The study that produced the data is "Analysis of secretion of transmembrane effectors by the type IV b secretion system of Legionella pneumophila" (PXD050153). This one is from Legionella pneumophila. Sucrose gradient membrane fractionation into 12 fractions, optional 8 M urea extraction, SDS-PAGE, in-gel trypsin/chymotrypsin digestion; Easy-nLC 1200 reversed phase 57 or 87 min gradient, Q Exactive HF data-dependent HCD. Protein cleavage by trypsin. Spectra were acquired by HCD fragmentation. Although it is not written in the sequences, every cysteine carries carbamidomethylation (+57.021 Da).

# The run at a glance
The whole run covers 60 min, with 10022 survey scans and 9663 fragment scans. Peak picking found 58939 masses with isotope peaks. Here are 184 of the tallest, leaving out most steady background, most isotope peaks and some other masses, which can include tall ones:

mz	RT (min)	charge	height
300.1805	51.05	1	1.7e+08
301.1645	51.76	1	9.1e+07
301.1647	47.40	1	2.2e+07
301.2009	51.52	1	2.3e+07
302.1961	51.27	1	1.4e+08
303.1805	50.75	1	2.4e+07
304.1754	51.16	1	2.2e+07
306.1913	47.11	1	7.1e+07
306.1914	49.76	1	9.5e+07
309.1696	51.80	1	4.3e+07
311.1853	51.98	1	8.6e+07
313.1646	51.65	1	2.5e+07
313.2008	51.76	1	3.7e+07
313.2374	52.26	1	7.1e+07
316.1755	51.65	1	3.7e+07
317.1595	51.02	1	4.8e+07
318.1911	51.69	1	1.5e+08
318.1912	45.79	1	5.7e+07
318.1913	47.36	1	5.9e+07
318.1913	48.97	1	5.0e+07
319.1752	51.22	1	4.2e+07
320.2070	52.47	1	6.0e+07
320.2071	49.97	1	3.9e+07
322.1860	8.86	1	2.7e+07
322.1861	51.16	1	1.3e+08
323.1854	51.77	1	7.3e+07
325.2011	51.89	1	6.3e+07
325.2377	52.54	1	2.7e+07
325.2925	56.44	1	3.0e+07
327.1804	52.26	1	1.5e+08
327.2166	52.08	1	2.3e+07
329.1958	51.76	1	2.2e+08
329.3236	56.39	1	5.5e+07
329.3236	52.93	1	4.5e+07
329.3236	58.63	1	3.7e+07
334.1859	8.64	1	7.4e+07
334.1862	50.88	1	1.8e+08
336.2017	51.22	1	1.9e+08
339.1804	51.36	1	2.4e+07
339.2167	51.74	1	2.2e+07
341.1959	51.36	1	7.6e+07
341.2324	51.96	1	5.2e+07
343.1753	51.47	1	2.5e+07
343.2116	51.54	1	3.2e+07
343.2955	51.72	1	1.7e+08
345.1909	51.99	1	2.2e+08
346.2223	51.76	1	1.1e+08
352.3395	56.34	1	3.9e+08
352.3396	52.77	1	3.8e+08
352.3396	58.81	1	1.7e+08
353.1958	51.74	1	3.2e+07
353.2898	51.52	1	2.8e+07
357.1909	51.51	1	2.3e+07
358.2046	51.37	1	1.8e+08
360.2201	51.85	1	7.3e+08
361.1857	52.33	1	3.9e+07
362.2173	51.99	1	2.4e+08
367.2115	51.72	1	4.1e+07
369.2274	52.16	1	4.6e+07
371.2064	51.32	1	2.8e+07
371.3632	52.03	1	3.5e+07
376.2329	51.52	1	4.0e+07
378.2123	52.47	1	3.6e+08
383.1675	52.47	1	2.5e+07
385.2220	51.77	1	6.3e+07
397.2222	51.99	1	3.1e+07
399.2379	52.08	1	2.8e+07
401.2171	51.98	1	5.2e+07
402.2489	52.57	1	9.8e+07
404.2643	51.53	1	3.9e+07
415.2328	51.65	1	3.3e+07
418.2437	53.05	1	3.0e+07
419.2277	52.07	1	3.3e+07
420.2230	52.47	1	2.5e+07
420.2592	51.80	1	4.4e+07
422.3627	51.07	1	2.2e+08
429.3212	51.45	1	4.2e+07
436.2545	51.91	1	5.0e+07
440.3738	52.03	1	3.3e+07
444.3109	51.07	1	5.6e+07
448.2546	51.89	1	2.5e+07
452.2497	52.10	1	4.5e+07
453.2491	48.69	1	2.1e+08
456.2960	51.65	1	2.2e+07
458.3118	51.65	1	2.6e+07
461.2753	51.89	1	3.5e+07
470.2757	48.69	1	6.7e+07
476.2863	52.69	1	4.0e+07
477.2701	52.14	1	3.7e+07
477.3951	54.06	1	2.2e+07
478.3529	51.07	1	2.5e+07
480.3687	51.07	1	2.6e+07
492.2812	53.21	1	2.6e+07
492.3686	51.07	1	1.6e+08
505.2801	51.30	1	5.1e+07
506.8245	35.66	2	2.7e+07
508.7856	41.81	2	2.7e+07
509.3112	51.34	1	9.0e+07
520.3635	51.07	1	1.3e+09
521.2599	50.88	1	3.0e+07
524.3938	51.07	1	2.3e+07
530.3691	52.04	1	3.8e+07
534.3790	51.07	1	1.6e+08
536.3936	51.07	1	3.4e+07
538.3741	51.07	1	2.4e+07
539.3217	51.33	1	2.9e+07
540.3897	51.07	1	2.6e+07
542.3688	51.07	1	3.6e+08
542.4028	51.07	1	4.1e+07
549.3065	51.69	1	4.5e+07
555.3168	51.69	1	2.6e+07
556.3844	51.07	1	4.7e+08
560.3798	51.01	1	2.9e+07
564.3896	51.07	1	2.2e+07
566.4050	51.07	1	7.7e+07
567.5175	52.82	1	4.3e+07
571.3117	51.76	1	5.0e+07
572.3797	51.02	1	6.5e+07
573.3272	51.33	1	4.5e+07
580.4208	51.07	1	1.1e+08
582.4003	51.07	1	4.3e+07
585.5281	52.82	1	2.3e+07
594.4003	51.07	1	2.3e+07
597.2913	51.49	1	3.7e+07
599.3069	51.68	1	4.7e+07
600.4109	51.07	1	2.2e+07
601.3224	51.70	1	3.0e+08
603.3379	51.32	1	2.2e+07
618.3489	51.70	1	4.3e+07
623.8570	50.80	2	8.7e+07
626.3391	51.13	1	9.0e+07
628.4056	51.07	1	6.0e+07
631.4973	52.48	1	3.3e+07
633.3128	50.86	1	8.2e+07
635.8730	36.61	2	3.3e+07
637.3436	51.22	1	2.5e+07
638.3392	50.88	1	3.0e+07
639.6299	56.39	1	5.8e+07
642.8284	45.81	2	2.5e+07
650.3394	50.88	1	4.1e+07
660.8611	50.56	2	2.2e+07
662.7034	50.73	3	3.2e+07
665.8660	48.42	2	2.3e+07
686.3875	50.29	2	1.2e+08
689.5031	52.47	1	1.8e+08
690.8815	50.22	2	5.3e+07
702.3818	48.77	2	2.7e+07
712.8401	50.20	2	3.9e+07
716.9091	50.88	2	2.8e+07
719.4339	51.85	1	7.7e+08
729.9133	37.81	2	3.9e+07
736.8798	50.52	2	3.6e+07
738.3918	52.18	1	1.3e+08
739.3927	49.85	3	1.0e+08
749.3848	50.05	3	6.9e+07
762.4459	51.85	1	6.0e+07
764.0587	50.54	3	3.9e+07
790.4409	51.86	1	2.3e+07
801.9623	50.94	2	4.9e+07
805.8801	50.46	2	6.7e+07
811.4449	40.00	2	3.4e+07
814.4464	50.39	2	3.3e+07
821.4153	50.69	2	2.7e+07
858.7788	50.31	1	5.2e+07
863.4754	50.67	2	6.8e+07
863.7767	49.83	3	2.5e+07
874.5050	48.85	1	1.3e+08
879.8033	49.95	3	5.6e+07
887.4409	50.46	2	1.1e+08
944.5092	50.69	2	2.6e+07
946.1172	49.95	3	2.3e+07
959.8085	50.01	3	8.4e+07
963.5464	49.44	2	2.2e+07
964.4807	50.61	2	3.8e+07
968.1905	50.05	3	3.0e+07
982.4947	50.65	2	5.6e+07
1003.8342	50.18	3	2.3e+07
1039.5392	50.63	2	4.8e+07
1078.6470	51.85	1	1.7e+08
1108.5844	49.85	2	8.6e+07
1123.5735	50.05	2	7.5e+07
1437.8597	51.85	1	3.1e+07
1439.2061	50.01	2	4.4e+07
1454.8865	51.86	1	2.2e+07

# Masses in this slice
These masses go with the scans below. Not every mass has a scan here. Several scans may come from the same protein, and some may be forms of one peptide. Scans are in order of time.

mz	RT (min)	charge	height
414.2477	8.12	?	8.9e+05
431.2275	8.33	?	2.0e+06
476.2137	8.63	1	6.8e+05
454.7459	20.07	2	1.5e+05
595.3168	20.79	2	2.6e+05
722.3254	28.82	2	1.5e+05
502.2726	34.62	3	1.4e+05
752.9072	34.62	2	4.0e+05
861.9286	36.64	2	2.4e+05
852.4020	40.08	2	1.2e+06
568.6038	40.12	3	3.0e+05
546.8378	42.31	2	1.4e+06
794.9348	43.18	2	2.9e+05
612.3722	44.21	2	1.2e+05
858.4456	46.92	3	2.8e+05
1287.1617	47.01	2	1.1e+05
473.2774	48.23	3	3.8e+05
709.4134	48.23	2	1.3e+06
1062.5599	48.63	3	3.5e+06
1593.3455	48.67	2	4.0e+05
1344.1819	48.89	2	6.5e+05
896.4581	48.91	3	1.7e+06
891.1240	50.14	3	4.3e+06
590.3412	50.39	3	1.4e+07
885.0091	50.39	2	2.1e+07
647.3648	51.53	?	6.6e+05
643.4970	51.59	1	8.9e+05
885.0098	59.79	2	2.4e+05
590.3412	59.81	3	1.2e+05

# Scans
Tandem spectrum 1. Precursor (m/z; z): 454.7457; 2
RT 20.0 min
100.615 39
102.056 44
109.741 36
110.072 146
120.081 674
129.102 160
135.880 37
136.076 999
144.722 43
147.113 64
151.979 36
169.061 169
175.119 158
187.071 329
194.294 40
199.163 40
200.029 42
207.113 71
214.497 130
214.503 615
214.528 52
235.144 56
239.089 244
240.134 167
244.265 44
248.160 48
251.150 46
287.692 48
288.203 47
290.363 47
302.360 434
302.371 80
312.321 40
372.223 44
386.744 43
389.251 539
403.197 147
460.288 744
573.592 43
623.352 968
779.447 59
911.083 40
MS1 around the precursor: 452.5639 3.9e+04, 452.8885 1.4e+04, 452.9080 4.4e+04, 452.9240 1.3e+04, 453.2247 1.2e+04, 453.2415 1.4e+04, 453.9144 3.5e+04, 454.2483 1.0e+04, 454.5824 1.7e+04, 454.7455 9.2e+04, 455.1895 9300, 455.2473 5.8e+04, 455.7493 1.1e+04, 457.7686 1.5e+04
Possible peptides:
1) EGVYATLR, probability 99%
Peak assignments: [(136.08, "Y immonium"), (623.35, "y5"), (460.29, "y4"), (389.25, "y3"), (187.07, "b2"), (169.06, "b2-H2O"), (175.12, "y1"), (779.45, "y7"), (288.20, "y2"), (372.22, "y3-NH3"), (102.06, "a1")]

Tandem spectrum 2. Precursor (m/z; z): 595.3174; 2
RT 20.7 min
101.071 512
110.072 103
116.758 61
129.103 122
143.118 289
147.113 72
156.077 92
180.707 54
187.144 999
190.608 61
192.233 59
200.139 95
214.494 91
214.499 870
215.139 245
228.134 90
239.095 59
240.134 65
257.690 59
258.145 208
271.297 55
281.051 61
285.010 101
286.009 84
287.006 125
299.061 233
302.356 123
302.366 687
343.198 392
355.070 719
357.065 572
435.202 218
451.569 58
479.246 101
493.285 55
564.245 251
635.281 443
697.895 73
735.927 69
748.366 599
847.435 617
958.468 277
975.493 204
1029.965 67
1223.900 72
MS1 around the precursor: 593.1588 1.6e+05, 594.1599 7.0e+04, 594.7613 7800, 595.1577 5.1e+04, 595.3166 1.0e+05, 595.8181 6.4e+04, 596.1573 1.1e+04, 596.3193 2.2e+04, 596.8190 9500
Possible peptides:
1) TLQVIAECQK, probability 99%
Peak assignments: [(187.14, "a2"), (847.44, "y7"), (748.37, "y6"), (101.07, "Q immonium"), (635.28, "y5"), (343.20, "b3"), (958.47, "y8-NH3"), (564.25, "y4"), (215.14, "b2"), (435.20, "y3"), (258.15, "y2-NH3"), (975.49, "y8"), (129.10, "y1-H2O"), (479.25, "y8-H2O(2+)"), (200.14, "int(QV-CO)"), (228.13, "int(QV)"), (147.11, "y1")]

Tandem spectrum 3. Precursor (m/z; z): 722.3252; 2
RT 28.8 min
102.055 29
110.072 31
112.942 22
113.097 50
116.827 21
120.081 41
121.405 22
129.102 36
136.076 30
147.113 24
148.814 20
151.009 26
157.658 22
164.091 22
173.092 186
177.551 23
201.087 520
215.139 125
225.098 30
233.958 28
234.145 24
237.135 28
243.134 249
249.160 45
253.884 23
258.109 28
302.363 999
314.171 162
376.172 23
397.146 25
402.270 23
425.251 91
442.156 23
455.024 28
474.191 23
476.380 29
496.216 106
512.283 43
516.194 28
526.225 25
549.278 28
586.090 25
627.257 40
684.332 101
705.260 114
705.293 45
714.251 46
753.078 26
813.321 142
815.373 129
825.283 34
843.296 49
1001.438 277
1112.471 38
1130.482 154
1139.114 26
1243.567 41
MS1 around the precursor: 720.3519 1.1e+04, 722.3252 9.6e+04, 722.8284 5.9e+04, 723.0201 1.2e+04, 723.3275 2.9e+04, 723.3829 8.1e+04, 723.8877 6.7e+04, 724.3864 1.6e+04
Possible peptides:
1) AEIEGEMGDSHVGL, probability 99%
Peak assignments: [(201.09, "b2"), (1001.44, "y10"), (173.09, "a2"), (314.17, "b3"), (1130.48, "y11"), (815.37, "y8"), (684.33, "y7"), (425.25, "y4"), (512.28, "y5"), (1243.57, "y12"), (1112.47, "y11-H2O"), (110.07, "H immonium"), (102.06, "E immonium"), (397.15, "int(GDSH)")]

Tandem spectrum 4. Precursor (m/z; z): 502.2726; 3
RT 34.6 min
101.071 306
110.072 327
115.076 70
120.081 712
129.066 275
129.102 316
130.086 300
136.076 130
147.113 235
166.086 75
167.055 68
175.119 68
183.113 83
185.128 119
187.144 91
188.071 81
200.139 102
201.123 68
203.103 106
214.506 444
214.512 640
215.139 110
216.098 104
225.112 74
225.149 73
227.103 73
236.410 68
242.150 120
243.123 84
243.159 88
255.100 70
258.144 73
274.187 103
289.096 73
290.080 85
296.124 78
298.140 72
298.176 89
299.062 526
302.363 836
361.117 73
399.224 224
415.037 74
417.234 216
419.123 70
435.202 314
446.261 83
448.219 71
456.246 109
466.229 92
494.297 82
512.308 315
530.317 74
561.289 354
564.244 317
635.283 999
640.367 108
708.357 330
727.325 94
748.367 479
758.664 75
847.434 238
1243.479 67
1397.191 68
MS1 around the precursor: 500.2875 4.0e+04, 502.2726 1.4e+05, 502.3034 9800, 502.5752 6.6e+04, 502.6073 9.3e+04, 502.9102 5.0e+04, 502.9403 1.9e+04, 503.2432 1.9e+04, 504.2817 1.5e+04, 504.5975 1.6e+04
Relative to scan 2, this peptide measures about 315.18 Da heavier. Recurring here: scan 2's y1, y3, y4, y5, y6 and y7. Shifted by that mass: scan 2's b2 to 530.32 (b5 here).
Possible peptides:
1) TTLTLQVIAECQK, probability 99%
Peak assignments: [(635.28, "y5"), (748.37, "y6"), (564.24, "y4"), (129.10, "y1-H2O"), (512.31, "b5-H2O"), (435.20, "y3"), (101.07, "Q immonium"), (130.09, "y1-NH3"), (847.43, "y7"), (147.11, "y1"), (399.22, "b4-H2O"), (417.23, "b4"), (640.37, "b6-H2O"), (203.10, "b2"), (298.18, "b3-H2O"), (530.32, "b5"), (361.12, "int(AEC)"), (258.14, "y2-NH3")]
Probably co-isolated: APESVQDAFDDAIK (3+, m/z 502.58): b3 298.14, y4 446.26, y5 561.29, y6 708.36, b7 727.33

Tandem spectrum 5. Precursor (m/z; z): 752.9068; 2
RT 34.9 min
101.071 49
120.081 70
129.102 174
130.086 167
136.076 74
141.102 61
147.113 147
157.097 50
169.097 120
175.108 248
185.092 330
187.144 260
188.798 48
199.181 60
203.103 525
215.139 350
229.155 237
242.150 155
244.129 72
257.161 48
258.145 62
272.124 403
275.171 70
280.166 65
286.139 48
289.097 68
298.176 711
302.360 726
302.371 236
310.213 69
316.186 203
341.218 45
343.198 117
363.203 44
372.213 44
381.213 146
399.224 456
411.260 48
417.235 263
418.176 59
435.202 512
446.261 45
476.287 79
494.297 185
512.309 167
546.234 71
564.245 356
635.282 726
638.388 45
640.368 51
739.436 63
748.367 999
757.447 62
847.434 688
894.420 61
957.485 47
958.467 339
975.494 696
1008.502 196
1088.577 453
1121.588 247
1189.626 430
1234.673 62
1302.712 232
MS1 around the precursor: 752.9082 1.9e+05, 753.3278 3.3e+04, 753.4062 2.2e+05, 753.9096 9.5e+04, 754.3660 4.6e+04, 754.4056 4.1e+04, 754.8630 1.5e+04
Same neutral mass as scan 4, at another charge and at about the same time. Shared peaks include scan 4's b2, b4, y1, y3, y4, y5, y6 and y7.
Possible peptides:
1) TTLTLQVIAECQK, probability 99%
Peak assignments: [(748.37, "y6"), (635.28, "y5"), (298.18, "b3-H2O"), (975.49, "y8"), (847.43, "y7"), (203.10, "b2"), (435.20, "y3"), (399.22, "b4-H2O"), (1088.58, "y9"), (1189.63, "y10"), (564.25, "y4"), (215.14, "int(TL)"), (958.47, "y8-NH3"), (185.09, "b2-H2O"), (417.24, "b4"), (187.14, "int(TL-CO)"), (175.11, "a2"), (1302.71, "y11"), (316.19, "b3"), (129.10, "y1-H2O"), (130.09, "y1-NH3"), (512.31, "b5-H2O"), (242.15, "int(LQ)"), (147.11, "y1"), (343.20, "int(TLQ)"), (546.23, "y4-H2O"), (275.17, "y2"), (289.10, "int(CQ)"), (739.44, "b7-H2O"), (757.45, "b7"), (258.15, "y2-NH3"), (418.18, "y3-NH3"), (640.37, "b6-H2O"), (101.07, "Q immonium"), (257.16, "y2-H2O"), (957.49, "y8-H2O"), (341.22, "int(LQV)")]

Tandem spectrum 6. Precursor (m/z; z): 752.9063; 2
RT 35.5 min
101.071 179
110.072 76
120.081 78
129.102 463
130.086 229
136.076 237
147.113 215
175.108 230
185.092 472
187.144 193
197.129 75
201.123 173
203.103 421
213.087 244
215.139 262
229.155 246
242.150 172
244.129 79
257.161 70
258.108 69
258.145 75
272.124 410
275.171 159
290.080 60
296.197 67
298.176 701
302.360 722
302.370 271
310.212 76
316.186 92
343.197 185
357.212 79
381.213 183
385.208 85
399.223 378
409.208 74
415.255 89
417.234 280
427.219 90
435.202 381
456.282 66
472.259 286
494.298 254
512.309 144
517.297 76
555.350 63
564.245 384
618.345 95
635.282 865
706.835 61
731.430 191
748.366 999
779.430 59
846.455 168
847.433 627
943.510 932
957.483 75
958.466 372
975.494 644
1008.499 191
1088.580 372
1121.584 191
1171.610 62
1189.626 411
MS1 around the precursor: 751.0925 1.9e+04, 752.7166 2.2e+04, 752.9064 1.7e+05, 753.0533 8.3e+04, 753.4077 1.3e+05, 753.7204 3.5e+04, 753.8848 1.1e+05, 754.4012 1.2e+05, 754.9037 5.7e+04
Same precursor as scan 5. The peaks in common include that scan's y3, y4, y5, y6, y7, y8, y9 and y10.
Possible peptides:
1) TTLTLQVIAECQK, probability 99%
Peak assignments: [(748.37, "y6"), (635.28, "y5"), (298.18, "b3-H2O"), (975.49, "y8"), (847.43, "y7"), (185.09, "b2-H2O"), (129.10, "y1-H2O"), (203.10, "b2"), (1189.63, "y10"), (564.25, "y4"), (435.20, "y3"), (399.22, "b4-H2O"), (958.47, "y8-NH3"), (1088.58, "y9"), (417.23, "b4"), (215.14, "int(TL)"), (175.11, "a2"), (130.09, "y1-NH3"), (147.11, "y1"), (187.14, "int(TL-CO)"), (343.20, "int(TLQ)"), (101.07, "Q immonium"), (242.15, "int(LQ)"), (275.17, "y2"), (512.31, "b5-H2O"), (316.19, "b3"), (197.13, "int(TL-H2O)"), (957.48, "y8-H2O"), (258.15, "y2-NH3"), (257.16, "y2-H2O"), (456.28, "int(LTLQ)"), (1171.61, "y10-H2O"), (290.08, "int(EC)")]

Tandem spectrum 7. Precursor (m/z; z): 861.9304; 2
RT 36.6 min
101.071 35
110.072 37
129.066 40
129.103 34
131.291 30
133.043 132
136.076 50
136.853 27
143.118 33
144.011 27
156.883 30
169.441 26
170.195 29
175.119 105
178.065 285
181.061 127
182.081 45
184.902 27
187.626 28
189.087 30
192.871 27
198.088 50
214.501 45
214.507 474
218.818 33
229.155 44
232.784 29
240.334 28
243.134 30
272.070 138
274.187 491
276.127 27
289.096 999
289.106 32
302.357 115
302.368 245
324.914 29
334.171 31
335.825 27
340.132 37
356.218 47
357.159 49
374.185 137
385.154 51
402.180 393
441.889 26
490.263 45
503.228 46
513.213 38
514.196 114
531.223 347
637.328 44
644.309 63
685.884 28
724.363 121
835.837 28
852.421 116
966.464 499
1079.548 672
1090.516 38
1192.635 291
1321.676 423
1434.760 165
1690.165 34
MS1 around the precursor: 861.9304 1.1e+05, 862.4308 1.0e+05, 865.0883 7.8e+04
Possible peptides:
1) CQIEIINQSFTDVR, probability 99%
Peak assignments: [(289.10, "b2"), (1079.55, "y9"), (966.46, "y8"), (274.19, "y2"), (1321.68, "y11"), (402.18, "b3"), (531.22, "b4"), (1192.64, "y10"), (1434.76, "y12"), (272.07, "b2-NH3"), (374.19, "a3"), (133.04, "a1"), (724.36, "y6"), (852.42, "y7"), (514.20, "b4-NH3"), (175.12, "y1"), (644.31, "b5"), (385.15, "b3-NH3"), (356.22, "int(IEI)"), (503.23, "a4"), (490.26, "y4"), (637.33, "y5"), (513.21, "b4-H2O"), (101.07, "Q immonium"), (243.13, "int(IE)")]

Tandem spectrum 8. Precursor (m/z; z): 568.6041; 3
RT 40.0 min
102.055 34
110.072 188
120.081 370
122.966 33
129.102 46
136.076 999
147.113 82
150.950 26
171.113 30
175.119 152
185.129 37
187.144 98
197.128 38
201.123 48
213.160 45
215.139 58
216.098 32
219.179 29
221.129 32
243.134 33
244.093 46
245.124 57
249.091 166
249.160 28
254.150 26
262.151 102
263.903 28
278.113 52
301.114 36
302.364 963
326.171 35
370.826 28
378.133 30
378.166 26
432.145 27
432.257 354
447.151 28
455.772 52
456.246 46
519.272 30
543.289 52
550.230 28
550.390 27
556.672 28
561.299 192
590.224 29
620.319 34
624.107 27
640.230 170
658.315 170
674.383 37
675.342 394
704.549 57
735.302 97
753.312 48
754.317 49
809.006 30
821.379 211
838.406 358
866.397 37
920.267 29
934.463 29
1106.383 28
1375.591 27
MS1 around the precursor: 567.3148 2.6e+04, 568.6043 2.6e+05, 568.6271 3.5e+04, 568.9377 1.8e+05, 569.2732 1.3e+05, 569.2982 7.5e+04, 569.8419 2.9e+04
Possible peptides:
1) M[Oxidation]TEFDILYNEGISR, probability 99%
Peak assignments: [(136.08, "Y immonium"), (675.34, "y6"), (120.08, "F immonium"), (838.41, "y7"), (432.26, "y4"), (821.38, "y7-NH3"), (561.30, "y5"), (658.32, "y6-NH3"), (640.23, "b5"), (249.09, "b2"), (175.12, "y1"), (262.15, "y2"), (735.30, "b6-H2O"), (245.12, "y2-NH3"), (278.11, "int(YN)"), (543.29, "y5-H2O"), (753.31, "b6"), (201.12, "int(IS)"), (244.09, "int(NE)"), (866.40, "b7"), (301.11, "int(NEG)"), (102.06, "E immonium"), (216.10, "int(NE-CO)"), (378.13, "b3"), (171.11, "int(GI)"), (934.46, "y8-NH3"), (378.17, "int(TEF)")]

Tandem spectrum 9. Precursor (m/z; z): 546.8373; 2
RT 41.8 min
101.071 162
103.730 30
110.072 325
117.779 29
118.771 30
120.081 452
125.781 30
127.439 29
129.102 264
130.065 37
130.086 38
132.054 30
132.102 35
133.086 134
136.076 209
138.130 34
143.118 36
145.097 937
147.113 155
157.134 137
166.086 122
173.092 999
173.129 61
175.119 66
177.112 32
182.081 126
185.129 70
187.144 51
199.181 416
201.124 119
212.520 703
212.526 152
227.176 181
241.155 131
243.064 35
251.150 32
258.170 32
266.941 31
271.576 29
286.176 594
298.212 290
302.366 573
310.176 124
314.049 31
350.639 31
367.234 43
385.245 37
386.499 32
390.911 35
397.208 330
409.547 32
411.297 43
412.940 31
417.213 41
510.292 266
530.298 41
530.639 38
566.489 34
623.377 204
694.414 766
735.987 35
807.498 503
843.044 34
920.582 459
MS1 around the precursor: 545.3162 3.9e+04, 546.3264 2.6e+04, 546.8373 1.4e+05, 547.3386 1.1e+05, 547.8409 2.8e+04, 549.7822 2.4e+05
Possible peptides:
1) TALIALISYK, probability 99%
Peak assignments: [(173.09, "b2"), (145.10, "a2"), (694.41, "y6"), (286.18, "b3"), (807.50, "y7"), (920.58, "y8"), (199.18, "int(LI-CO)"), (397.21, "y3"), (298.21, "int(ALI)"), (510.29, "y4"), (129.10, "y1-H2O"), (136.08, "Y immonium"), (623.38, "y5"), (227.18, "int(LI)"), (147.11, "y1"), (157.13, "int(AL-CO)"), (310.18, "y2"), (201.12, "int(IS)"), (185.13, "int(AL)"), (173.13, "int(IS-CO)"), (411.30, "int(LIAL)"), (130.09, "y1-NH3"), (385.25, "int(ALIS)")]

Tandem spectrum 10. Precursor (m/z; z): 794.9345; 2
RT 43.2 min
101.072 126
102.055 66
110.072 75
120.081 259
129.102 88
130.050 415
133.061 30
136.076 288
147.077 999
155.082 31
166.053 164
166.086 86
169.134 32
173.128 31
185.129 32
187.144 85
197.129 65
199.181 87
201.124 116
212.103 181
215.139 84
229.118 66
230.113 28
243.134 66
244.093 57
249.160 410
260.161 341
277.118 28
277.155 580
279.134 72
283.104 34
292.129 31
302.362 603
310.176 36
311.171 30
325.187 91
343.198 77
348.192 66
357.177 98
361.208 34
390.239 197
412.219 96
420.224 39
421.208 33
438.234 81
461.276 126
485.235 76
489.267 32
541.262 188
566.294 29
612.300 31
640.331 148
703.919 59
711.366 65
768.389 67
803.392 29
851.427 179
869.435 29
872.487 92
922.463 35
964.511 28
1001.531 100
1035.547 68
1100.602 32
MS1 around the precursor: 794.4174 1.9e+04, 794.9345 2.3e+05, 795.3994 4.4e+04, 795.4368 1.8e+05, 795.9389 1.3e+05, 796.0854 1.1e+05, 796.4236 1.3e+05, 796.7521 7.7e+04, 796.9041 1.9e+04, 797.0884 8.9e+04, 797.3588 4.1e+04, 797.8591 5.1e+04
Possible peptides:
1) YIIAPSNLEVGATIQ, probability 99%
Peak assignments: [(147.08, "y1"), (277.16, "b2"), (130.05, "y1-NH3"), (249.16, "a2"), (260.16, "y2"), (136.08, "Y immonium"), (390.24, "b3"), (541.26, "int(PSNLE)"), (212.10, "int(GAT-H2O)"), (640.33, "int(PSNLEV)"), (101.07, "Q immonium"), (461.28, "b4"), (201.12, "int(EV-CO)"), (1001.53, "b9"), (357.18, "int(NLE)"), (412.22, "int(PSNL)"), (872.49, "b8"), (187.14, "int(TI-CO)"), (215.14, "int(TI)"), (343.20, "y3-H2O"), (229.12, "int(EV)"), (243.13, "y2-NH3"), (102.06, "E immonium"), (197.13, "int(TI-H2O)"), (361.21, "y3"), (1100.60, "b10"), (489.27, "y5"), (185.13, "int(IA)"), (230.11, "int(GAT)")]

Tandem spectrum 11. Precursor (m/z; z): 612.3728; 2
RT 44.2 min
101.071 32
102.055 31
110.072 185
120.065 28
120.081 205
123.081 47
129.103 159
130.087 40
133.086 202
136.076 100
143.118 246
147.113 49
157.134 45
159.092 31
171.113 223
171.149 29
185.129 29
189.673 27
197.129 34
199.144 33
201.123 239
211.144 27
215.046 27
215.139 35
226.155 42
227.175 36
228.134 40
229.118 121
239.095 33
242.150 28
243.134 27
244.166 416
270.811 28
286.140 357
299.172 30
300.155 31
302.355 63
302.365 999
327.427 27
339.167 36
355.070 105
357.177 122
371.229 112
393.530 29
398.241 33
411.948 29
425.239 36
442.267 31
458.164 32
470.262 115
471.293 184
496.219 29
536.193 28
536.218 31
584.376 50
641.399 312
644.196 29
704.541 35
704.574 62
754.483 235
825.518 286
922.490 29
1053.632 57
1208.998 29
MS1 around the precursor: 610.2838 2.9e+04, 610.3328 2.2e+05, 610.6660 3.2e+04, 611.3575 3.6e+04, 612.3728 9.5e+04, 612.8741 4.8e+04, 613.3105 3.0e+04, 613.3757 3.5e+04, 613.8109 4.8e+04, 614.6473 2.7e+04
Possible peptides:
1) GLDIALGIGGLPK, probability 99%
Peak assignments: [(244.17, "y2"), (286.14, "b3"), (641.40, "y7"), (825.52, "y9"), (143.12, "a2"), (754.48, "y8"), (171.11, "b2"), (471.29, "y5"), (129.10, "y1-H2O"), (470.26, "b5"), (1053.63, "y11"), (584.38, "y6"), (147.11, "y1"), (226.16, "y2-H2O"), (130.09, "y1-NH3"), (228.13, "int(GIG)"), (300.16, "int(DIA)"), (442.27, "a5"), (242.15, "int(ALG)")]

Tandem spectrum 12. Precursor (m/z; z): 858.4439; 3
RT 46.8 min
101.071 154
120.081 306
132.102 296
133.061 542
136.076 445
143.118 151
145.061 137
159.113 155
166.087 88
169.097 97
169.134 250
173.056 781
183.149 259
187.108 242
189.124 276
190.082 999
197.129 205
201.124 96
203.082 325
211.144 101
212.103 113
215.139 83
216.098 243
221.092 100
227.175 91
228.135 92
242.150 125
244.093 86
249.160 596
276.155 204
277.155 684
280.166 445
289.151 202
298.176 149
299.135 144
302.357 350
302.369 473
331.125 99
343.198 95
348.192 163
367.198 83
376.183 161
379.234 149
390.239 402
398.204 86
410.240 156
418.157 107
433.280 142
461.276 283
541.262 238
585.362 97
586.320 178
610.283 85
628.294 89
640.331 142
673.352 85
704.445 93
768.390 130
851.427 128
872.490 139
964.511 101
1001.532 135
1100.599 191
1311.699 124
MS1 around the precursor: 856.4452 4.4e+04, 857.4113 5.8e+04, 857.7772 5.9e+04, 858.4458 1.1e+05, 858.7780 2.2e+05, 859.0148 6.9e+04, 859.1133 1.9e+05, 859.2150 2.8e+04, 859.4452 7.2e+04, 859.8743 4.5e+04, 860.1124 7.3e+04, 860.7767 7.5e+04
Relative to scan 10, the neutral mass is about 984.46 Da heavier. Shared peaks include scan 10's b2, b3, b4, b8, b9 and b10.
Possible peptides:
1) YIIAPSNLEVGATIQSGADSPISVGN, probability 90%
Peak assignments: [(190.08, "y2"), (173.06, "y2-NH3"), (277.16, "b2"), (249.16, "a2"), (133.06, "y1"), (280.17, "int(SPI-H2O)"), (136.08, "Y immonium"), (390.24, "b3"), (461.28, "b4"), (183.15, "int(PI-CO)"), (216.10, "int(QS)"), (187.11, "int(SV)"), (541.26, "int(PSNLE)"), (197.13, "int(TI-H2O)"), (289.15, "y3"), (1100.60, "b10"), (586.32, "y6"), (376.18, "y4"), (159.11, "int(SV-CO)"), (101.07, "Q immonium"), (298.18, "int(SPI)"), (299.14, "int(PSN)"), (433.28, "a4"), (640.33, "int(PSNLEV)"), (872.49, "b8"), (145.06, "int(SG)"), (1001.53, "b9"), (242.15, "int(IQ)"), (1311.70, "b13-H2O"), (211.14, "int(PI)"), (331.13, "int(SGAD)"), (169.10, "int(AP)"), (201.12, "int(IS)"), (343.20, "int(TIQ)"), (228.14, "int(NL)"), (227.18, "int(II)"), (244.09, "int(GAD)"), (673.35, "y7"), (215.14, "int(TI)")]

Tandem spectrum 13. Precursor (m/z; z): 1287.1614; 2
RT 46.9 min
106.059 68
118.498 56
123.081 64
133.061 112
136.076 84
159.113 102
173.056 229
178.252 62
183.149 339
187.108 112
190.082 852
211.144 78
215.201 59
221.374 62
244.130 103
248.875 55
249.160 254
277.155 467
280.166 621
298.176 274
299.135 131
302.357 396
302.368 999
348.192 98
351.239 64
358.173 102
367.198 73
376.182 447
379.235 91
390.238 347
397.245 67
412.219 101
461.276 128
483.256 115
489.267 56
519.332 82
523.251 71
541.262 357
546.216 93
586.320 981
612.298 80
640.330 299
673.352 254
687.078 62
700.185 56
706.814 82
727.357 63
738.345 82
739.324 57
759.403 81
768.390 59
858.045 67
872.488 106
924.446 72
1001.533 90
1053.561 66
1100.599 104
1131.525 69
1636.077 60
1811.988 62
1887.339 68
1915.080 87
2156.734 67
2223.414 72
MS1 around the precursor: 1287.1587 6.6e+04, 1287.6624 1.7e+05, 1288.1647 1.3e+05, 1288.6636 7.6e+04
Same neutral mass as scan 12, in a different charge state and at about the same time. The peaks in common include that scan's b8, b9, b10, y1, y2, y4, y6 and y7.
Possible peptides:
1) YIIAPSNLEVGATIQSGADSPISVGN, probability 99%
Peak assignments: [(586.32, "y6"), (190.08, "y2"), (280.17, "int(SPI-H2O)"), (277.16, "b2"), (376.18, "y4"), (541.26, "int(PSNLE)"), (390.24, "b3"), (183.15, "int(PI-CO)"), (640.33, "int(PSNLEV)"), (298.18, "int(SPI)"), (249.16, "a2"), (673.35, "y7"), (173.06, "y2-NH3"), (299.14, "int(PSN)"), (461.28, "b4"), (187.11, "int(SV)"), (133.06, "y1"), (872.49, "b8"), (1100.60, "b10"), (244.13, "int(SVG)"), (159.11, "int(SV-CO)"), (358.17, "y4-H2O"), (412.22, "int(PSNL)"), (1001.53, "b9"), (136.08, "Y immonium"), (759.40, "b7"), (211.14, "int(PI)"), (1131.53, "y12"), (397.25, "int(PISV)"), (489.27, "y5")]

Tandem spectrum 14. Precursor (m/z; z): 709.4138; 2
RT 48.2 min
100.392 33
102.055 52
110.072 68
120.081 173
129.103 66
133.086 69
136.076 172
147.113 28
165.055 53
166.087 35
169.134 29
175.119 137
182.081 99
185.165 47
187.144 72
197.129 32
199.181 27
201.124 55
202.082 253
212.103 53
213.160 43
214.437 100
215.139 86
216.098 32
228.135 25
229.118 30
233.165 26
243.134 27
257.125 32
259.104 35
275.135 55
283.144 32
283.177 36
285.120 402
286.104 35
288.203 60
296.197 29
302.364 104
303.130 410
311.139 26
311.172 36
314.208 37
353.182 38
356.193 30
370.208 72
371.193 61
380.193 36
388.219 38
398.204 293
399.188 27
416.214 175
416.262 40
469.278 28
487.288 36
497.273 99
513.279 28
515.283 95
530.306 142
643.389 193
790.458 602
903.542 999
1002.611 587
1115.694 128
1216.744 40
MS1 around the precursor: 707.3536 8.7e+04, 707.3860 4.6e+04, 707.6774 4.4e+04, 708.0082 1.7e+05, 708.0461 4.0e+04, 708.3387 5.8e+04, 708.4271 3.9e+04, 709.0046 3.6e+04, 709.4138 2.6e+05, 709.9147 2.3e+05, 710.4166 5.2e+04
Possible peptides:
1) SNTLVIFINQIR, probability 99%
Peak assignments: [(903.54, "y7"), (790.46, "y6"), (1002.61, "y8"), (303.13, "b3"), (285.12, "b3-H2O"), (398.20, "b4-H2O"), (202.08, "b2"), (643.39, "y5"), (416.21, "b4"), (120.08, "F immonium"), (530.31, "y4"), (175.12, "y1"), (1115.69, "y9"), (497.27, "b5-H2O"), (515.28, "b5"), (215.14, "int(TL)"), (187.14, "int(TL-CO)"), (288.20, "y2"), (275.14, "a3"), (185.17, "int(LV-CO)"), (213.16, "int(LV)"), (1216.74, "y10"), (416.26, "y3"), (388.22, "a4"), (314.21, "int(TLV)"), (487.29, "a5"), (286.10, "b3-NH3"), (216.10, "int(NT)"), (197.13, "int(TL-H2O)"), (356.19, "int(INQ)"), (296.20, "int(TLV-H2O)"), (469.28, "int(INQI)"), (513.28, "y4-NH3"), (399.19, "b4-NH3"), (228.14, "int(IN)")]

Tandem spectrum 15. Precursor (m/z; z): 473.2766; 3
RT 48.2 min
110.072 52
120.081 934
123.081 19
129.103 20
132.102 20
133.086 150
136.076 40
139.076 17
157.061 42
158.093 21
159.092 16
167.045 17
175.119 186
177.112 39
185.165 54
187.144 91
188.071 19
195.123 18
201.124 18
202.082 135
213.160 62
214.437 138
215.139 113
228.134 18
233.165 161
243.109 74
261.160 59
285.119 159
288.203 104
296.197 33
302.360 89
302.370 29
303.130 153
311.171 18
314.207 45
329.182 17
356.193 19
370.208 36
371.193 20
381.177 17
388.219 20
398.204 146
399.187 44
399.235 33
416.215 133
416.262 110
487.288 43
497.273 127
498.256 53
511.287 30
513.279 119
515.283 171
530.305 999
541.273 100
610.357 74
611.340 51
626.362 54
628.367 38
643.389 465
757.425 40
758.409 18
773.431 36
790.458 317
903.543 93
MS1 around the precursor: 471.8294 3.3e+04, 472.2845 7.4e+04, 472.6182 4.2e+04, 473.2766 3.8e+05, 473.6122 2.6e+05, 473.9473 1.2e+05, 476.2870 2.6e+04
The same neutral mass as scan 14, in a different charge state and at about the same time. The peaks in common include that scan's b5, y1, y2, y3, y4, y5, y6 and y7.
Possible peptides:
1) SNTLVIFINQIR, probability 99%
Peak assignments: [(530.31, "y4"), (120.08, "F immonium"), (643.39, "y5"), (790.46, "y6"), (175.12, "y1"), (515.28, "b5"), (233.17, "int(IF-CO)"), (285.12, "b3-H2O"), (303.13, "b3"), (398.20, "b4-H2O"), (202.08, "b2"), (416.22, "b4"), (497.27, "b5-H2O"), (513.28, "y4-NH3"), (215.14, "int(TL)"), (416.26, "y3"), (288.20, "y2"), (903.54, "y7"), (187.14, "int(TL-CO)"), (243.11, "int(NQ)"), (610.36, "b6-H2O"), (213.16, "int(LV)"), (261.16, "int(IF)"), (185.17, "int(LV-CO)"), (626.36, "y5-NH3"), (498.26, "b5-NH3"), (611.34, "b6-NH3"), (314.21, "int(TLV)"), (399.19, "b4-NH3"), (487.29, "a5"), (757.43, "b7-H2O"), (628.37, "b6"), (773.43, "y6-NH3"), (296.20, "int(TLV-H2O)"), (399.24, "y3-NH3"), (158.09, "y1-NH3"), (388.22, "a4"), (356.19, "int(INQ)"), (758.41, "b7-NH3"), (311.17, "int(NTL-H2O)"), (228.13, "int(IN)"), (329.18, "int(NTL)")]

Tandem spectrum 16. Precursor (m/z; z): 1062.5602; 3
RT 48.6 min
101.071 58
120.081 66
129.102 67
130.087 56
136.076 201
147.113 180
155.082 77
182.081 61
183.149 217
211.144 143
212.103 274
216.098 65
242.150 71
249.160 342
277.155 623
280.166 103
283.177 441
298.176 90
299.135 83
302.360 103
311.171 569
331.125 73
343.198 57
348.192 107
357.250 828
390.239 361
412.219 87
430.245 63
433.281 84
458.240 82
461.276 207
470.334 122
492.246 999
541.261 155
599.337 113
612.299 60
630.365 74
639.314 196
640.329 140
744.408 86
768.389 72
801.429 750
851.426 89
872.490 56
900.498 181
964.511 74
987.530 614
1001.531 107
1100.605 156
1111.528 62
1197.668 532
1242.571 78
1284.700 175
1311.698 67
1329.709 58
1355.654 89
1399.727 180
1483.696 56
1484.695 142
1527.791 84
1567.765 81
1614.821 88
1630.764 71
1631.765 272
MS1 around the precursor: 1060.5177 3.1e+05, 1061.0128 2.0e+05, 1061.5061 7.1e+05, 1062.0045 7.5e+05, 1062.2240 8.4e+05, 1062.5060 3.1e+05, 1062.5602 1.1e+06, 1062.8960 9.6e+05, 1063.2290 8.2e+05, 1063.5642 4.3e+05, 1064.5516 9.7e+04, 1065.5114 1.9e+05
Possible peptides:
1) YIIAPSNLEVGATIQSGADSPISVGNCLPLK isolated at M+1, probability 99%
Peak assignments: [(357.25, "y3"), (801.43, "y7"), (277.16, "b2"), (987.53, "y9"), (1197.67, "y11"), (390.24, "b3"), (249.16, "a2"), (183.15, "int(PI-CO)"), (461.28, "b4"), (136.08, "Y immonium"), (900.50, "y8"), (1399.73, "y13"), (147.11, "y1"), (1284.70, "y12"), (1100.61, "b10"), (541.26, "int(PSNLE)"), (211.14, "int(PI)"), (640.33, "int(PSNLEV)"), (470.33, "y4"), (599.34, "y11(2+)"), (1001.53, "b9"), (280.17, "int(SPI-H2O)"), (298.18, "int(SPI)"), (1614.82, "y16"), (412.22, "int(PSNL)"), (744.41, "y6"), (1527.79, "y15"), (433.28, "a4"), (299.14, "int(PSN)"), (630.37, "y5"), (331.13, "int(SGAD)"), (242.15, "int(IQ)"), (1311.70, "b13-H2O"), (129.10, "y1-H2O"), (216.10, "int(QS)"), (1329.71, "b13"), (101.07, "Q immonium"), (343.20, "int(TIQ)"), (130.09, "y1-NH3"), (872.49, "b8")]

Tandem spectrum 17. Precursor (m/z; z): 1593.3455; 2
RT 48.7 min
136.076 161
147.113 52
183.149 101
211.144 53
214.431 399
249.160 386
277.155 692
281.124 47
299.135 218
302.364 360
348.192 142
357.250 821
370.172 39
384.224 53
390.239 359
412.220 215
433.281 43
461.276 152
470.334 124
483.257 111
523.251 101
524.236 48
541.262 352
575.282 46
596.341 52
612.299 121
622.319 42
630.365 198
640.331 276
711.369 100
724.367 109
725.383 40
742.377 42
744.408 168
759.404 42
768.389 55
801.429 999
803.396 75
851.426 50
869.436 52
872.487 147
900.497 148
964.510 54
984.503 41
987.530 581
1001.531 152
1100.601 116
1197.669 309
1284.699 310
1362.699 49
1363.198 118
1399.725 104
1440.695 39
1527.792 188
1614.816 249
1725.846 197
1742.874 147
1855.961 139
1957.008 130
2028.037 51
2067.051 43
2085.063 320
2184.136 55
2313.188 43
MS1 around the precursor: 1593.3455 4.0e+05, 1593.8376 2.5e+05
Possible peptides:
1) YIIAPSNLEVGATIQSGADSPISVGNCLPLK isolated at M+1, probability 90%
Peak assignments: [(801.43, "y7"), (357.25, "y3"), (277.16, "b2"), (987.53, "y9"), (249.16, "a2"), (390.24, "b3"), (541.26, "int(PSNLE)"), (2085.06, "b21"), (1284.70, "y12"), (1197.67, "y11"), (640.33, "int(PSNLEV)"), (1614.82, "y16"), (299.14, "int(PSN)"), (412.22, "int(PSNL)"), (630.37, "y5"), (1725.85, "y17-NH3"), (1527.79, "y15"), (744.41, "y6"), (136.08, "Y immonium"), (461.28, "b4"), (1001.53, "b9"), (900.50, "y8"), (1742.87, "y17"), (872.49, "b8"), (1855.96, "y18"), (1957.01, "y19"), (470.33, "y4"), (1363.20, "y27(2+) 13C"), (1100.60, "b10"), (1399.73, "y13"), (183.15, "int(PI-CO)"), (2184.14, "y22"), (211.14, "int(PI)"), (147.11, "y1"), (2028.04, "y20"), (1362.70, "y27(2+)"), (281.12, "int(PSN-H2O)"), (2067.05, "b21-H2O"), (433.28, "a4"), (2313.19, "y23"), (759.40, "b7"), (742.38, "b7-NH3"), (984.50, "b9-NH3"), (370.17, "int(APSN)")]

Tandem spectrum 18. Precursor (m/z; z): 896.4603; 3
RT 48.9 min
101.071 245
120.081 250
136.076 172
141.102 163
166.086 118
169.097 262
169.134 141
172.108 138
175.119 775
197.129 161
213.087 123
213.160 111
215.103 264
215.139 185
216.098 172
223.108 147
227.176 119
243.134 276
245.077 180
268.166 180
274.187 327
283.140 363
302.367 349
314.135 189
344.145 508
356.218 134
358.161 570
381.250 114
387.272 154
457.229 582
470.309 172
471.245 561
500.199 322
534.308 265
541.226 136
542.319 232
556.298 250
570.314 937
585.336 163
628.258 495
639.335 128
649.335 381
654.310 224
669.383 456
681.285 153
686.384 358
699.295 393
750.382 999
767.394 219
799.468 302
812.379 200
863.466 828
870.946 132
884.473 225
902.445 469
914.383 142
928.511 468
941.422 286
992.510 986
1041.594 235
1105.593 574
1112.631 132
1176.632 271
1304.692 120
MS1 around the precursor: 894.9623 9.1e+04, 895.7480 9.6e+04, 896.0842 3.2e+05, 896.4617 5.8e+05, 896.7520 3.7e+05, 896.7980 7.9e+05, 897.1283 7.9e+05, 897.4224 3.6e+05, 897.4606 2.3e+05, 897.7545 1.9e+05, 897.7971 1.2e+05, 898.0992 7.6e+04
Possible peptides:
1) VDELLVSQPDTGEQALEITDM[Oxidation]LVR, probability 90%
Peak assignments: [(750.38, "y6"), (992.51, "y8"), (570.31, "b5"), (863.47, "y7"), (175.12, "y1"), (457.23, "b4"), (1105.59, "y9"), (358.16, "int(DEL)"), (471.25, "int(DELL)"), (344.15, "b3"), (628.26, "int(PDTGEQ)"), (902.45, "y16(2+)"), (928.51, "y8-CH4SO"), (669.38, "b6"), (649.34, "y5"), (686.38, "y6-CH4SO"), (274.19, "y2"), (500.20, "int(PDTGE)"), (799.47, "y7-CH4SO"), (243.13, "int(EL)"), (1176.63, "y10"), (534.31, "y4"), (215.10, "b2"), (101.07, "Q immonium"), (1041.59, "y9-CH4SO"), (542.32, "a5"), (884.47, "b8"), (314.14, "int(PDT)"), (215.14, "int(IT)"), (245.08, "int(DE)"), (470.31, "y4-CH4SO"), (216.10, "int(SQ)"), (585.34, "y5-CH4SO"), (197.13, "int(IT-H2O)"), (387.27, "y3"), (356.22, "int(ELL)"), (1112.63, "y10-CH4SO"), (213.09, "int(PD)"), (1304.69, "y11"), (227.18, "int(LL)"), (213.16, "int(LV)")]

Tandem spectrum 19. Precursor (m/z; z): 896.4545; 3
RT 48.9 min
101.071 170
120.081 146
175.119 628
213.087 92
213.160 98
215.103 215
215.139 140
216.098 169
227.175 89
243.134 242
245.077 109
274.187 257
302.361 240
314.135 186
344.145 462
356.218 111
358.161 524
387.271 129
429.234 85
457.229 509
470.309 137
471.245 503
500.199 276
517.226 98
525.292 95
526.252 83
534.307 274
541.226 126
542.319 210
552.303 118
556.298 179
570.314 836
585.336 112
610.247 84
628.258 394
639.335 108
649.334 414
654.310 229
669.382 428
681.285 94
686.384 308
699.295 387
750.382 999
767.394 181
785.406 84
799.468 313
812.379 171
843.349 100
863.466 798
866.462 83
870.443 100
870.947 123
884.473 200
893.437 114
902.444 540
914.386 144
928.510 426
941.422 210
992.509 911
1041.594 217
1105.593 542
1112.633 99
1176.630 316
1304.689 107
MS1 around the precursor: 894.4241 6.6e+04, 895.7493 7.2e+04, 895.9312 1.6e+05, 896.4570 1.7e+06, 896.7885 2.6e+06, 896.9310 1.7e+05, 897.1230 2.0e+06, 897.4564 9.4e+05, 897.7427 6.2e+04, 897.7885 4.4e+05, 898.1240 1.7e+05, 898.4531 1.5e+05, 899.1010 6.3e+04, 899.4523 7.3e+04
The same precursor as scan 18 and at about the same time. The peaks in common include that scan's y5, y6, y7, y8, y9, y10, y11 and y16(2+).
Possible peptides:
1) VDELLVSQPDTGEQALEITDM[Oxidation]LVR, probability 99%
Peak assignments: [(750.38, "y6"), (992.51, "y8"), (570.31, "b5"), (863.47, "y7"), (175.12, "y1"), (1105.59, "y9"), (902.44, "y16(2+)"), (358.16, "int(DEL)"), (457.23, "b4"), (471.25, "int(DELL)"), (344.15, "b3"), (669.38, "b6"), (928.51, "y8-CH4SO"), (649.33, "y5"), (628.26, "int(PDTGEQ)"), (1176.63, "y10"), (799.47, "y7-CH4SO"), (686.38, "y6-CH4SO"), (500.20, "int(PDTGE)"), (534.31, "y4"), (274.19, "y2"), (243.13, "int(EL)"), (1041.59, "y9-CH4SO"), (215.10, "b2"), (542.32, "a5"), (884.47, "b8"), (314.14, "int(PDT)"), (101.07, "Q immonium"), (216.10, "int(SQ)"), (215.14, "int(IT)"), (470.31, "y4-CH4SO"), (387.27, "y3"), (870.95, "y16-CH4SO(2+) 13C"), (552.30, "b5-H2O"), (893.44, "y16-H2O(2+)"), (585.34, "y5-CH4SO"), (356.22, "int(ELL)"), (245.08, "int(DE)"), (1304.69, "y11"), (870.44, "y16-CH4SO(2+)"), (1112.63, "y10-CH4SO"), (213.16, "int(LV)"), (213.09, "int(PD)"), (227.18, "int(LL)"), (429.23, "a4"), (866.46, "b8-H2O")]

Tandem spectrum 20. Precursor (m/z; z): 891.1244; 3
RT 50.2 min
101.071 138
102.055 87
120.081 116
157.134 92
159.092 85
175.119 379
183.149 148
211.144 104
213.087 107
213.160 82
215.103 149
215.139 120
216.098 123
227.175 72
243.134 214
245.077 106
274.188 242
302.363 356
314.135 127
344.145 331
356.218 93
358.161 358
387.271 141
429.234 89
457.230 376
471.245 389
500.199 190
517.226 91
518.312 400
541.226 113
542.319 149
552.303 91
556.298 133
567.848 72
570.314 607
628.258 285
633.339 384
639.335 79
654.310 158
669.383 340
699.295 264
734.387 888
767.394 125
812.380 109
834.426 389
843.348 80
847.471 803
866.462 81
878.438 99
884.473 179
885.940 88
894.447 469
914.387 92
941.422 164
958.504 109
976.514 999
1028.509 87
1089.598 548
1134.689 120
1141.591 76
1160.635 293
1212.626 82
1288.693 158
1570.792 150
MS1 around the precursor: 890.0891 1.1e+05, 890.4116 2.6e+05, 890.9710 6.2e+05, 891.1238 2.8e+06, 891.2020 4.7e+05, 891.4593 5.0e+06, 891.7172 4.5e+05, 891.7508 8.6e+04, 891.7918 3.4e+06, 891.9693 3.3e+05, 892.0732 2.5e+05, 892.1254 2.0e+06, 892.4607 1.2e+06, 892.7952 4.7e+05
Against scan 19, this peptide measures about 15.99 Da lighter. Recurring here: that scan's b3, b4, b5, b6, b8, y1, y2 and y3. Moved by the same mass: scan 19's y4 to 518.31, y5 to 633.34, y6 to 734.39, y7 to 847.47, y8 to 976.51.
Possible peptides:
1) VDELLVSQPDTGEQALEITDMLVR, probability 99%
Peak assignments: [(976.51, "y8"), (734.39, "y6"), (847.47, "y7"), (570.31, "b5"), (1089.60, "y9"), (894.45, "y16(2+)"), (518.31, "y4"), (471.25, "int(DELL)"), (633.34, "y5"), (175.12, "y1"), (457.23, "b4"), (358.16, "int(DEL)"), (669.38, "b6"), (344.15, "b3"), (1160.64, "y10"), (628.26, "int(PDTGEQ)"), (274.19, "y2"), (243.13, "int(EL)"), (500.20, "int(PDTGE)"), (884.47, "b8"), (1288.69, "y11"), (542.32, "a5"), (215.10, "b2"), (387.27, "y3"), (101.07, "Q immonium"), (314.14, "int(PDT)"), (216.10, "int(SQ)"), (215.14, "int(IT)"), (958.50, "y8-H2O"), (213.09, "int(PD)"), (245.08, "int(DE)"), (356.22, "int(ELL)"), (552.30, "b5-H2O"), (429.23, "a4"), (885.94, "y16-NH3(2+)"), (102.06, "E immonium"), (213.16, "int(LV)"), (866.46, "b8-H2O"), (227.18, "int(LL)")]

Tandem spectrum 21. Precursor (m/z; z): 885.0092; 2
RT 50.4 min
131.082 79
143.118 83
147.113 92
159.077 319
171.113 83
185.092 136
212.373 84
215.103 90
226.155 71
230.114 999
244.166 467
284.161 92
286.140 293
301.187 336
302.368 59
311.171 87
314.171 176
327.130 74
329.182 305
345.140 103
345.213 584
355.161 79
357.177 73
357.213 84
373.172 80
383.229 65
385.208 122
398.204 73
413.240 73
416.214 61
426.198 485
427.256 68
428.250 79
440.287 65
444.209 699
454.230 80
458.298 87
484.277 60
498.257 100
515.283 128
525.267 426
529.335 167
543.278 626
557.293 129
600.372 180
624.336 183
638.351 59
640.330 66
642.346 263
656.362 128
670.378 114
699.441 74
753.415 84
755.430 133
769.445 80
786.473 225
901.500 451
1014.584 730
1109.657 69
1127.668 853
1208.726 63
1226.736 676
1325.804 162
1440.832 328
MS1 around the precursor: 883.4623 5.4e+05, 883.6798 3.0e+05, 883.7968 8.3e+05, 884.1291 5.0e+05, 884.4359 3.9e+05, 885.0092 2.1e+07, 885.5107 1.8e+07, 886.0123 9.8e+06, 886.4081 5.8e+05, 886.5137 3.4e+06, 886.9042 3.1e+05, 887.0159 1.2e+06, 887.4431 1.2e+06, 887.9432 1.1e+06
Possible peptides:
1) SAAVDVVIIDSVAALTPK, probability 99%
Peak assignments: [(230.11, "b3"), (1127.67, "y11"), (1014.58, "y10"), (444.21, "b5"), (1226.74, "y12"), (543.28, "b6"), (345.21, "y3"), (426.20, "b5-H2O"), (244.17, "y2"), (901.50, "y9"), (525.27, "b6-H2O"), (301.19, "a4"), (1440.83, "y14"), (159.08, "b2"), (329.18, "b4"), (286.14, "int(AVD)"), (642.35, "b7"), (786.47, "y8"), (624.34, "b7-H2O"), (600.37, "y6"), (314.17, "int(VDV)"), (529.34, "y5"), (1325.80, "y13"), (755.43, "b8"), (515.28, "a6"), (385.21, "int(AVDV)"), (147.11, "y1"), (215.10, "int(VD)"), (458.30, "y4"), (311.17, "b4-H2O"), (357.21, "int(AALT)"), (143.12, "int(AV-CO)"), (171.11, "int(AV)"), (373.17, "int(DSVA)"), (769.45, "y8-NH3"), (131.08, "a2"), (699.44, "y7"), (357.18, "int(AAVD)"), (413.24, "int(VDVV)"), (226.16, "y2-H2O"), (1109.66, "y11-H2O"), (427.26, "int(DVVI)"), (440.29, "y4-H2O"), (383.23, "int(ALTP)"), (1208.73, "y12-H2O"), (416.21, "a5")]

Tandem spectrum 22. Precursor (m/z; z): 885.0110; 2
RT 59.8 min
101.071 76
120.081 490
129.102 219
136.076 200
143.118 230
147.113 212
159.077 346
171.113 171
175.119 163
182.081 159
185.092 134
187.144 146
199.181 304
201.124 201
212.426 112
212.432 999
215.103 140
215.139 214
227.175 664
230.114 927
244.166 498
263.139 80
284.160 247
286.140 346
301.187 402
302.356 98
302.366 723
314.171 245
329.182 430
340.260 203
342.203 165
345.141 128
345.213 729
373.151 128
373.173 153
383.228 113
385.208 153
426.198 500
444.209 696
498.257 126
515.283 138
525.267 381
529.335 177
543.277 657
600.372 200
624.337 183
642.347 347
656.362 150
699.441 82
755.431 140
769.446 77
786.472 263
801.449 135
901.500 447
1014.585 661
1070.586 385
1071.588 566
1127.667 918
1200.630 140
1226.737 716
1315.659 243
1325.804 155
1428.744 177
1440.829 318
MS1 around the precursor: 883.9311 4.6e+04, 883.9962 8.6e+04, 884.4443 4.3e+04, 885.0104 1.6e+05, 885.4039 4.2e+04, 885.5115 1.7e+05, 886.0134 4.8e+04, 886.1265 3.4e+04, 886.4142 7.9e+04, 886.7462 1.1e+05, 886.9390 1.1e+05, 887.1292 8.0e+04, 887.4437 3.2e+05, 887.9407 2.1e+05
The same precursor as scan 21, but 9 min later. Shared peaks include that scan's y7, y8, y9, y10, y11, y12, y13 and y14.
Possible peptides:
1) SAAVDVVIIDSVAALTPK, probability 99%
Peak assignments: [(230.11, "b3"), (1127.67, "y11"), (345.21, "y3"), (1226.74, "y12"), (444.21, "b5"), (227.18, "int(II)"), (1014.59, "y10"), (543.28, "b6"), (426.20, "b5-H2O"), (244.17, "y2"), (901.50, "y9"), (329.18, "b4"), (301.19, "a4"), (525.27, "b6-H2O"), (642.35, "b7"), (159.08, "b2"), (286.14, "int(AVD)"), (1440.83, "y14"), (199.18, "int(II-CO)"), (786.47, "y8"), (314.17, "int(VDV)"), (143.12, "int(AV-CO)"), (129.10, "y1-H2O"), (215.14, "int(LT)"), (147.11, "y1"), (600.37, "y6"), (624.34, "b7-H2O"), (529.34, "y5"), (171.11, "int(AV)"), (342.20, "int(IID)"), (1325.80, "y13"), (373.17, "int(DSVA)"), (385.21, "int(AVDV)"), (187.14, "int(LT-CO)"), (755.43, "b8"), (215.10, "int(VD)"), (515.28, "a6"), (383.23, "int(ALTP)"), (699.44, "y7"), (769.45, "y8-NH3")]

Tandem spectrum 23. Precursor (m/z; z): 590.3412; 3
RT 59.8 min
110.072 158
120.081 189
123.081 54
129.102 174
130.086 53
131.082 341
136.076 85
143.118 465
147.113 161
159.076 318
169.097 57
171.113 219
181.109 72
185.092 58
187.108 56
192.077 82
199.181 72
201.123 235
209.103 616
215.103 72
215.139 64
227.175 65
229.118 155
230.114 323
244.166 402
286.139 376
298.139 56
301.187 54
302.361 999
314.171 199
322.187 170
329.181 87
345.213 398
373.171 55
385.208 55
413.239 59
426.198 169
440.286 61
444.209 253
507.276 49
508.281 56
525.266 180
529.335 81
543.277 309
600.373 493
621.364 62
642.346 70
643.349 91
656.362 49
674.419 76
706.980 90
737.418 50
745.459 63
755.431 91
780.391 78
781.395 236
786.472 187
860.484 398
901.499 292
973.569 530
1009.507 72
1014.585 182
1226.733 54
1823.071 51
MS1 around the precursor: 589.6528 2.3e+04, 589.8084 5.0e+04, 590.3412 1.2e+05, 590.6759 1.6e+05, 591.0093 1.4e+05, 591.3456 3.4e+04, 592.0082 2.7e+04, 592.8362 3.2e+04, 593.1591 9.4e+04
The same neutral mass as scan 21, in a different charge state, but 9 min later. Shared peaks include that scan's y2, y3, y5, y6, y8, y9, y10 and y12.
Possible peptides:
1) SAAVDVVIIDSVAALTPK, probability 99%
Peak assignments: [(600.37, "y6"), (244.17, "y2"), (345.21, "y3"), (286.14, "int(AVD)"), (131.08, "a2"), (230.11, "b3"), (159.08, "b2"), (543.28, "b6"), (901.50, "y9"), (444.21, "b5"), (314.17, "int(VDV)"), (786.47, "y8"), (1014.59, "y10"), (525.27, "b6-H2O"), (129.10, "y1-H2O"), (426.20, "b5-H2O"), (147.11, "y1"), (755.43, "b8"), (329.18, "b4"), (529.34, "y5"), (642.35, "b7"), (440.29, "y4-H2O"), (413.24, "int(VDVV)"), (373.17, "int(DSVA)"), (385.21, "int(AVDV)"), (1226.73, "y12"), (301.19, "a4"), (130.09, "y1-NH3"), (737.42, "b8-H2O")]

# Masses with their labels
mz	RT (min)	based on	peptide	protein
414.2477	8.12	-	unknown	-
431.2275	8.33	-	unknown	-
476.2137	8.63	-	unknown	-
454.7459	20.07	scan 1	EGVYATLR	rplB
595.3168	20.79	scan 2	TLQVIAECQK	recA
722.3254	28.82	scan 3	AEIEGEMGDSHVGL	recA
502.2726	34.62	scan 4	TTLTLQVIAECQK	recA
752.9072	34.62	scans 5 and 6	TTLTLQVIAECQK	recA
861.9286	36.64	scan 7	CQIEIINQSFTDVR	VirK protein (A0A0C9PG21)
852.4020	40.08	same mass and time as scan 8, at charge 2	M[Oxidation]TEFDILYNEGISR	recA
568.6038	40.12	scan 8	M[Oxidation]TEFDILYNEGISR	recA
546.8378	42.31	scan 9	TALIALISYK	rplB
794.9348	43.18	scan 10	YIIAPSNLEVGATIQ	rplB
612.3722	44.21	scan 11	GLDIALGIGGLPK	recA
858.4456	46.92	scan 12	YIIAPSNLEVGATIQSGADSPISVGN	rplB
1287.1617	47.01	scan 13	YIIAPSNLEVGATIQSGADSPISVGN	rplB
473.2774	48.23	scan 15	SNTLVIFINQIR	recA
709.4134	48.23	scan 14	SNTLVIFINQIR	recA
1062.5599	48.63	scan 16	YIIAPSNLEVGATIQSGADSPISVGNCLPLK isolated at M+1	rplB
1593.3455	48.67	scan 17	YIIAPSNLEVGATIQSGADSPISVGNCLPLK isolated at M+1	rplB
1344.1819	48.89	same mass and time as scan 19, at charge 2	VDELLVSQPDTGEQALEITDM[Oxidation]LVR	recA
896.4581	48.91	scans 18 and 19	VDELLVSQPDTGEQALEITDM[Oxidation]LVR	recA
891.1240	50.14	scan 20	VDELLVSQPDTGEQALEITDMLVR	recA
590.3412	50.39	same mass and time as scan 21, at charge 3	SAAVDVVIIDSVAALTPK	recA
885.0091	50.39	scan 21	SAAVDVVIIDSVAALTPK	recA
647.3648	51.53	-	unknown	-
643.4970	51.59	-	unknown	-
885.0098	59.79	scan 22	SAAVDVVIIDSVAALTPK	recA
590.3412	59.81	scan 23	SAAVDVVIIDSVAALTPK	recA

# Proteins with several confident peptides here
- Scans 1, 9, 10, 12, 13, 16 and 17: 5 peptides of Large ribosomal subunit protein uL2 (rplB, Q5ZYP0). These scans cover residues 88-97, 103-133 and 168-175 of its 275 residues.
- Scans 2, 3, 4, 5, 6, 8, 11, 14, 15, 18, 19, 20, 21, 22 and 23: 8 peptides of Protein RecA (recA, Q5ZUJ7). These scans cover residues 46-58, 73-85, 111-166, 185-196 and 257-270 of its 348 residues.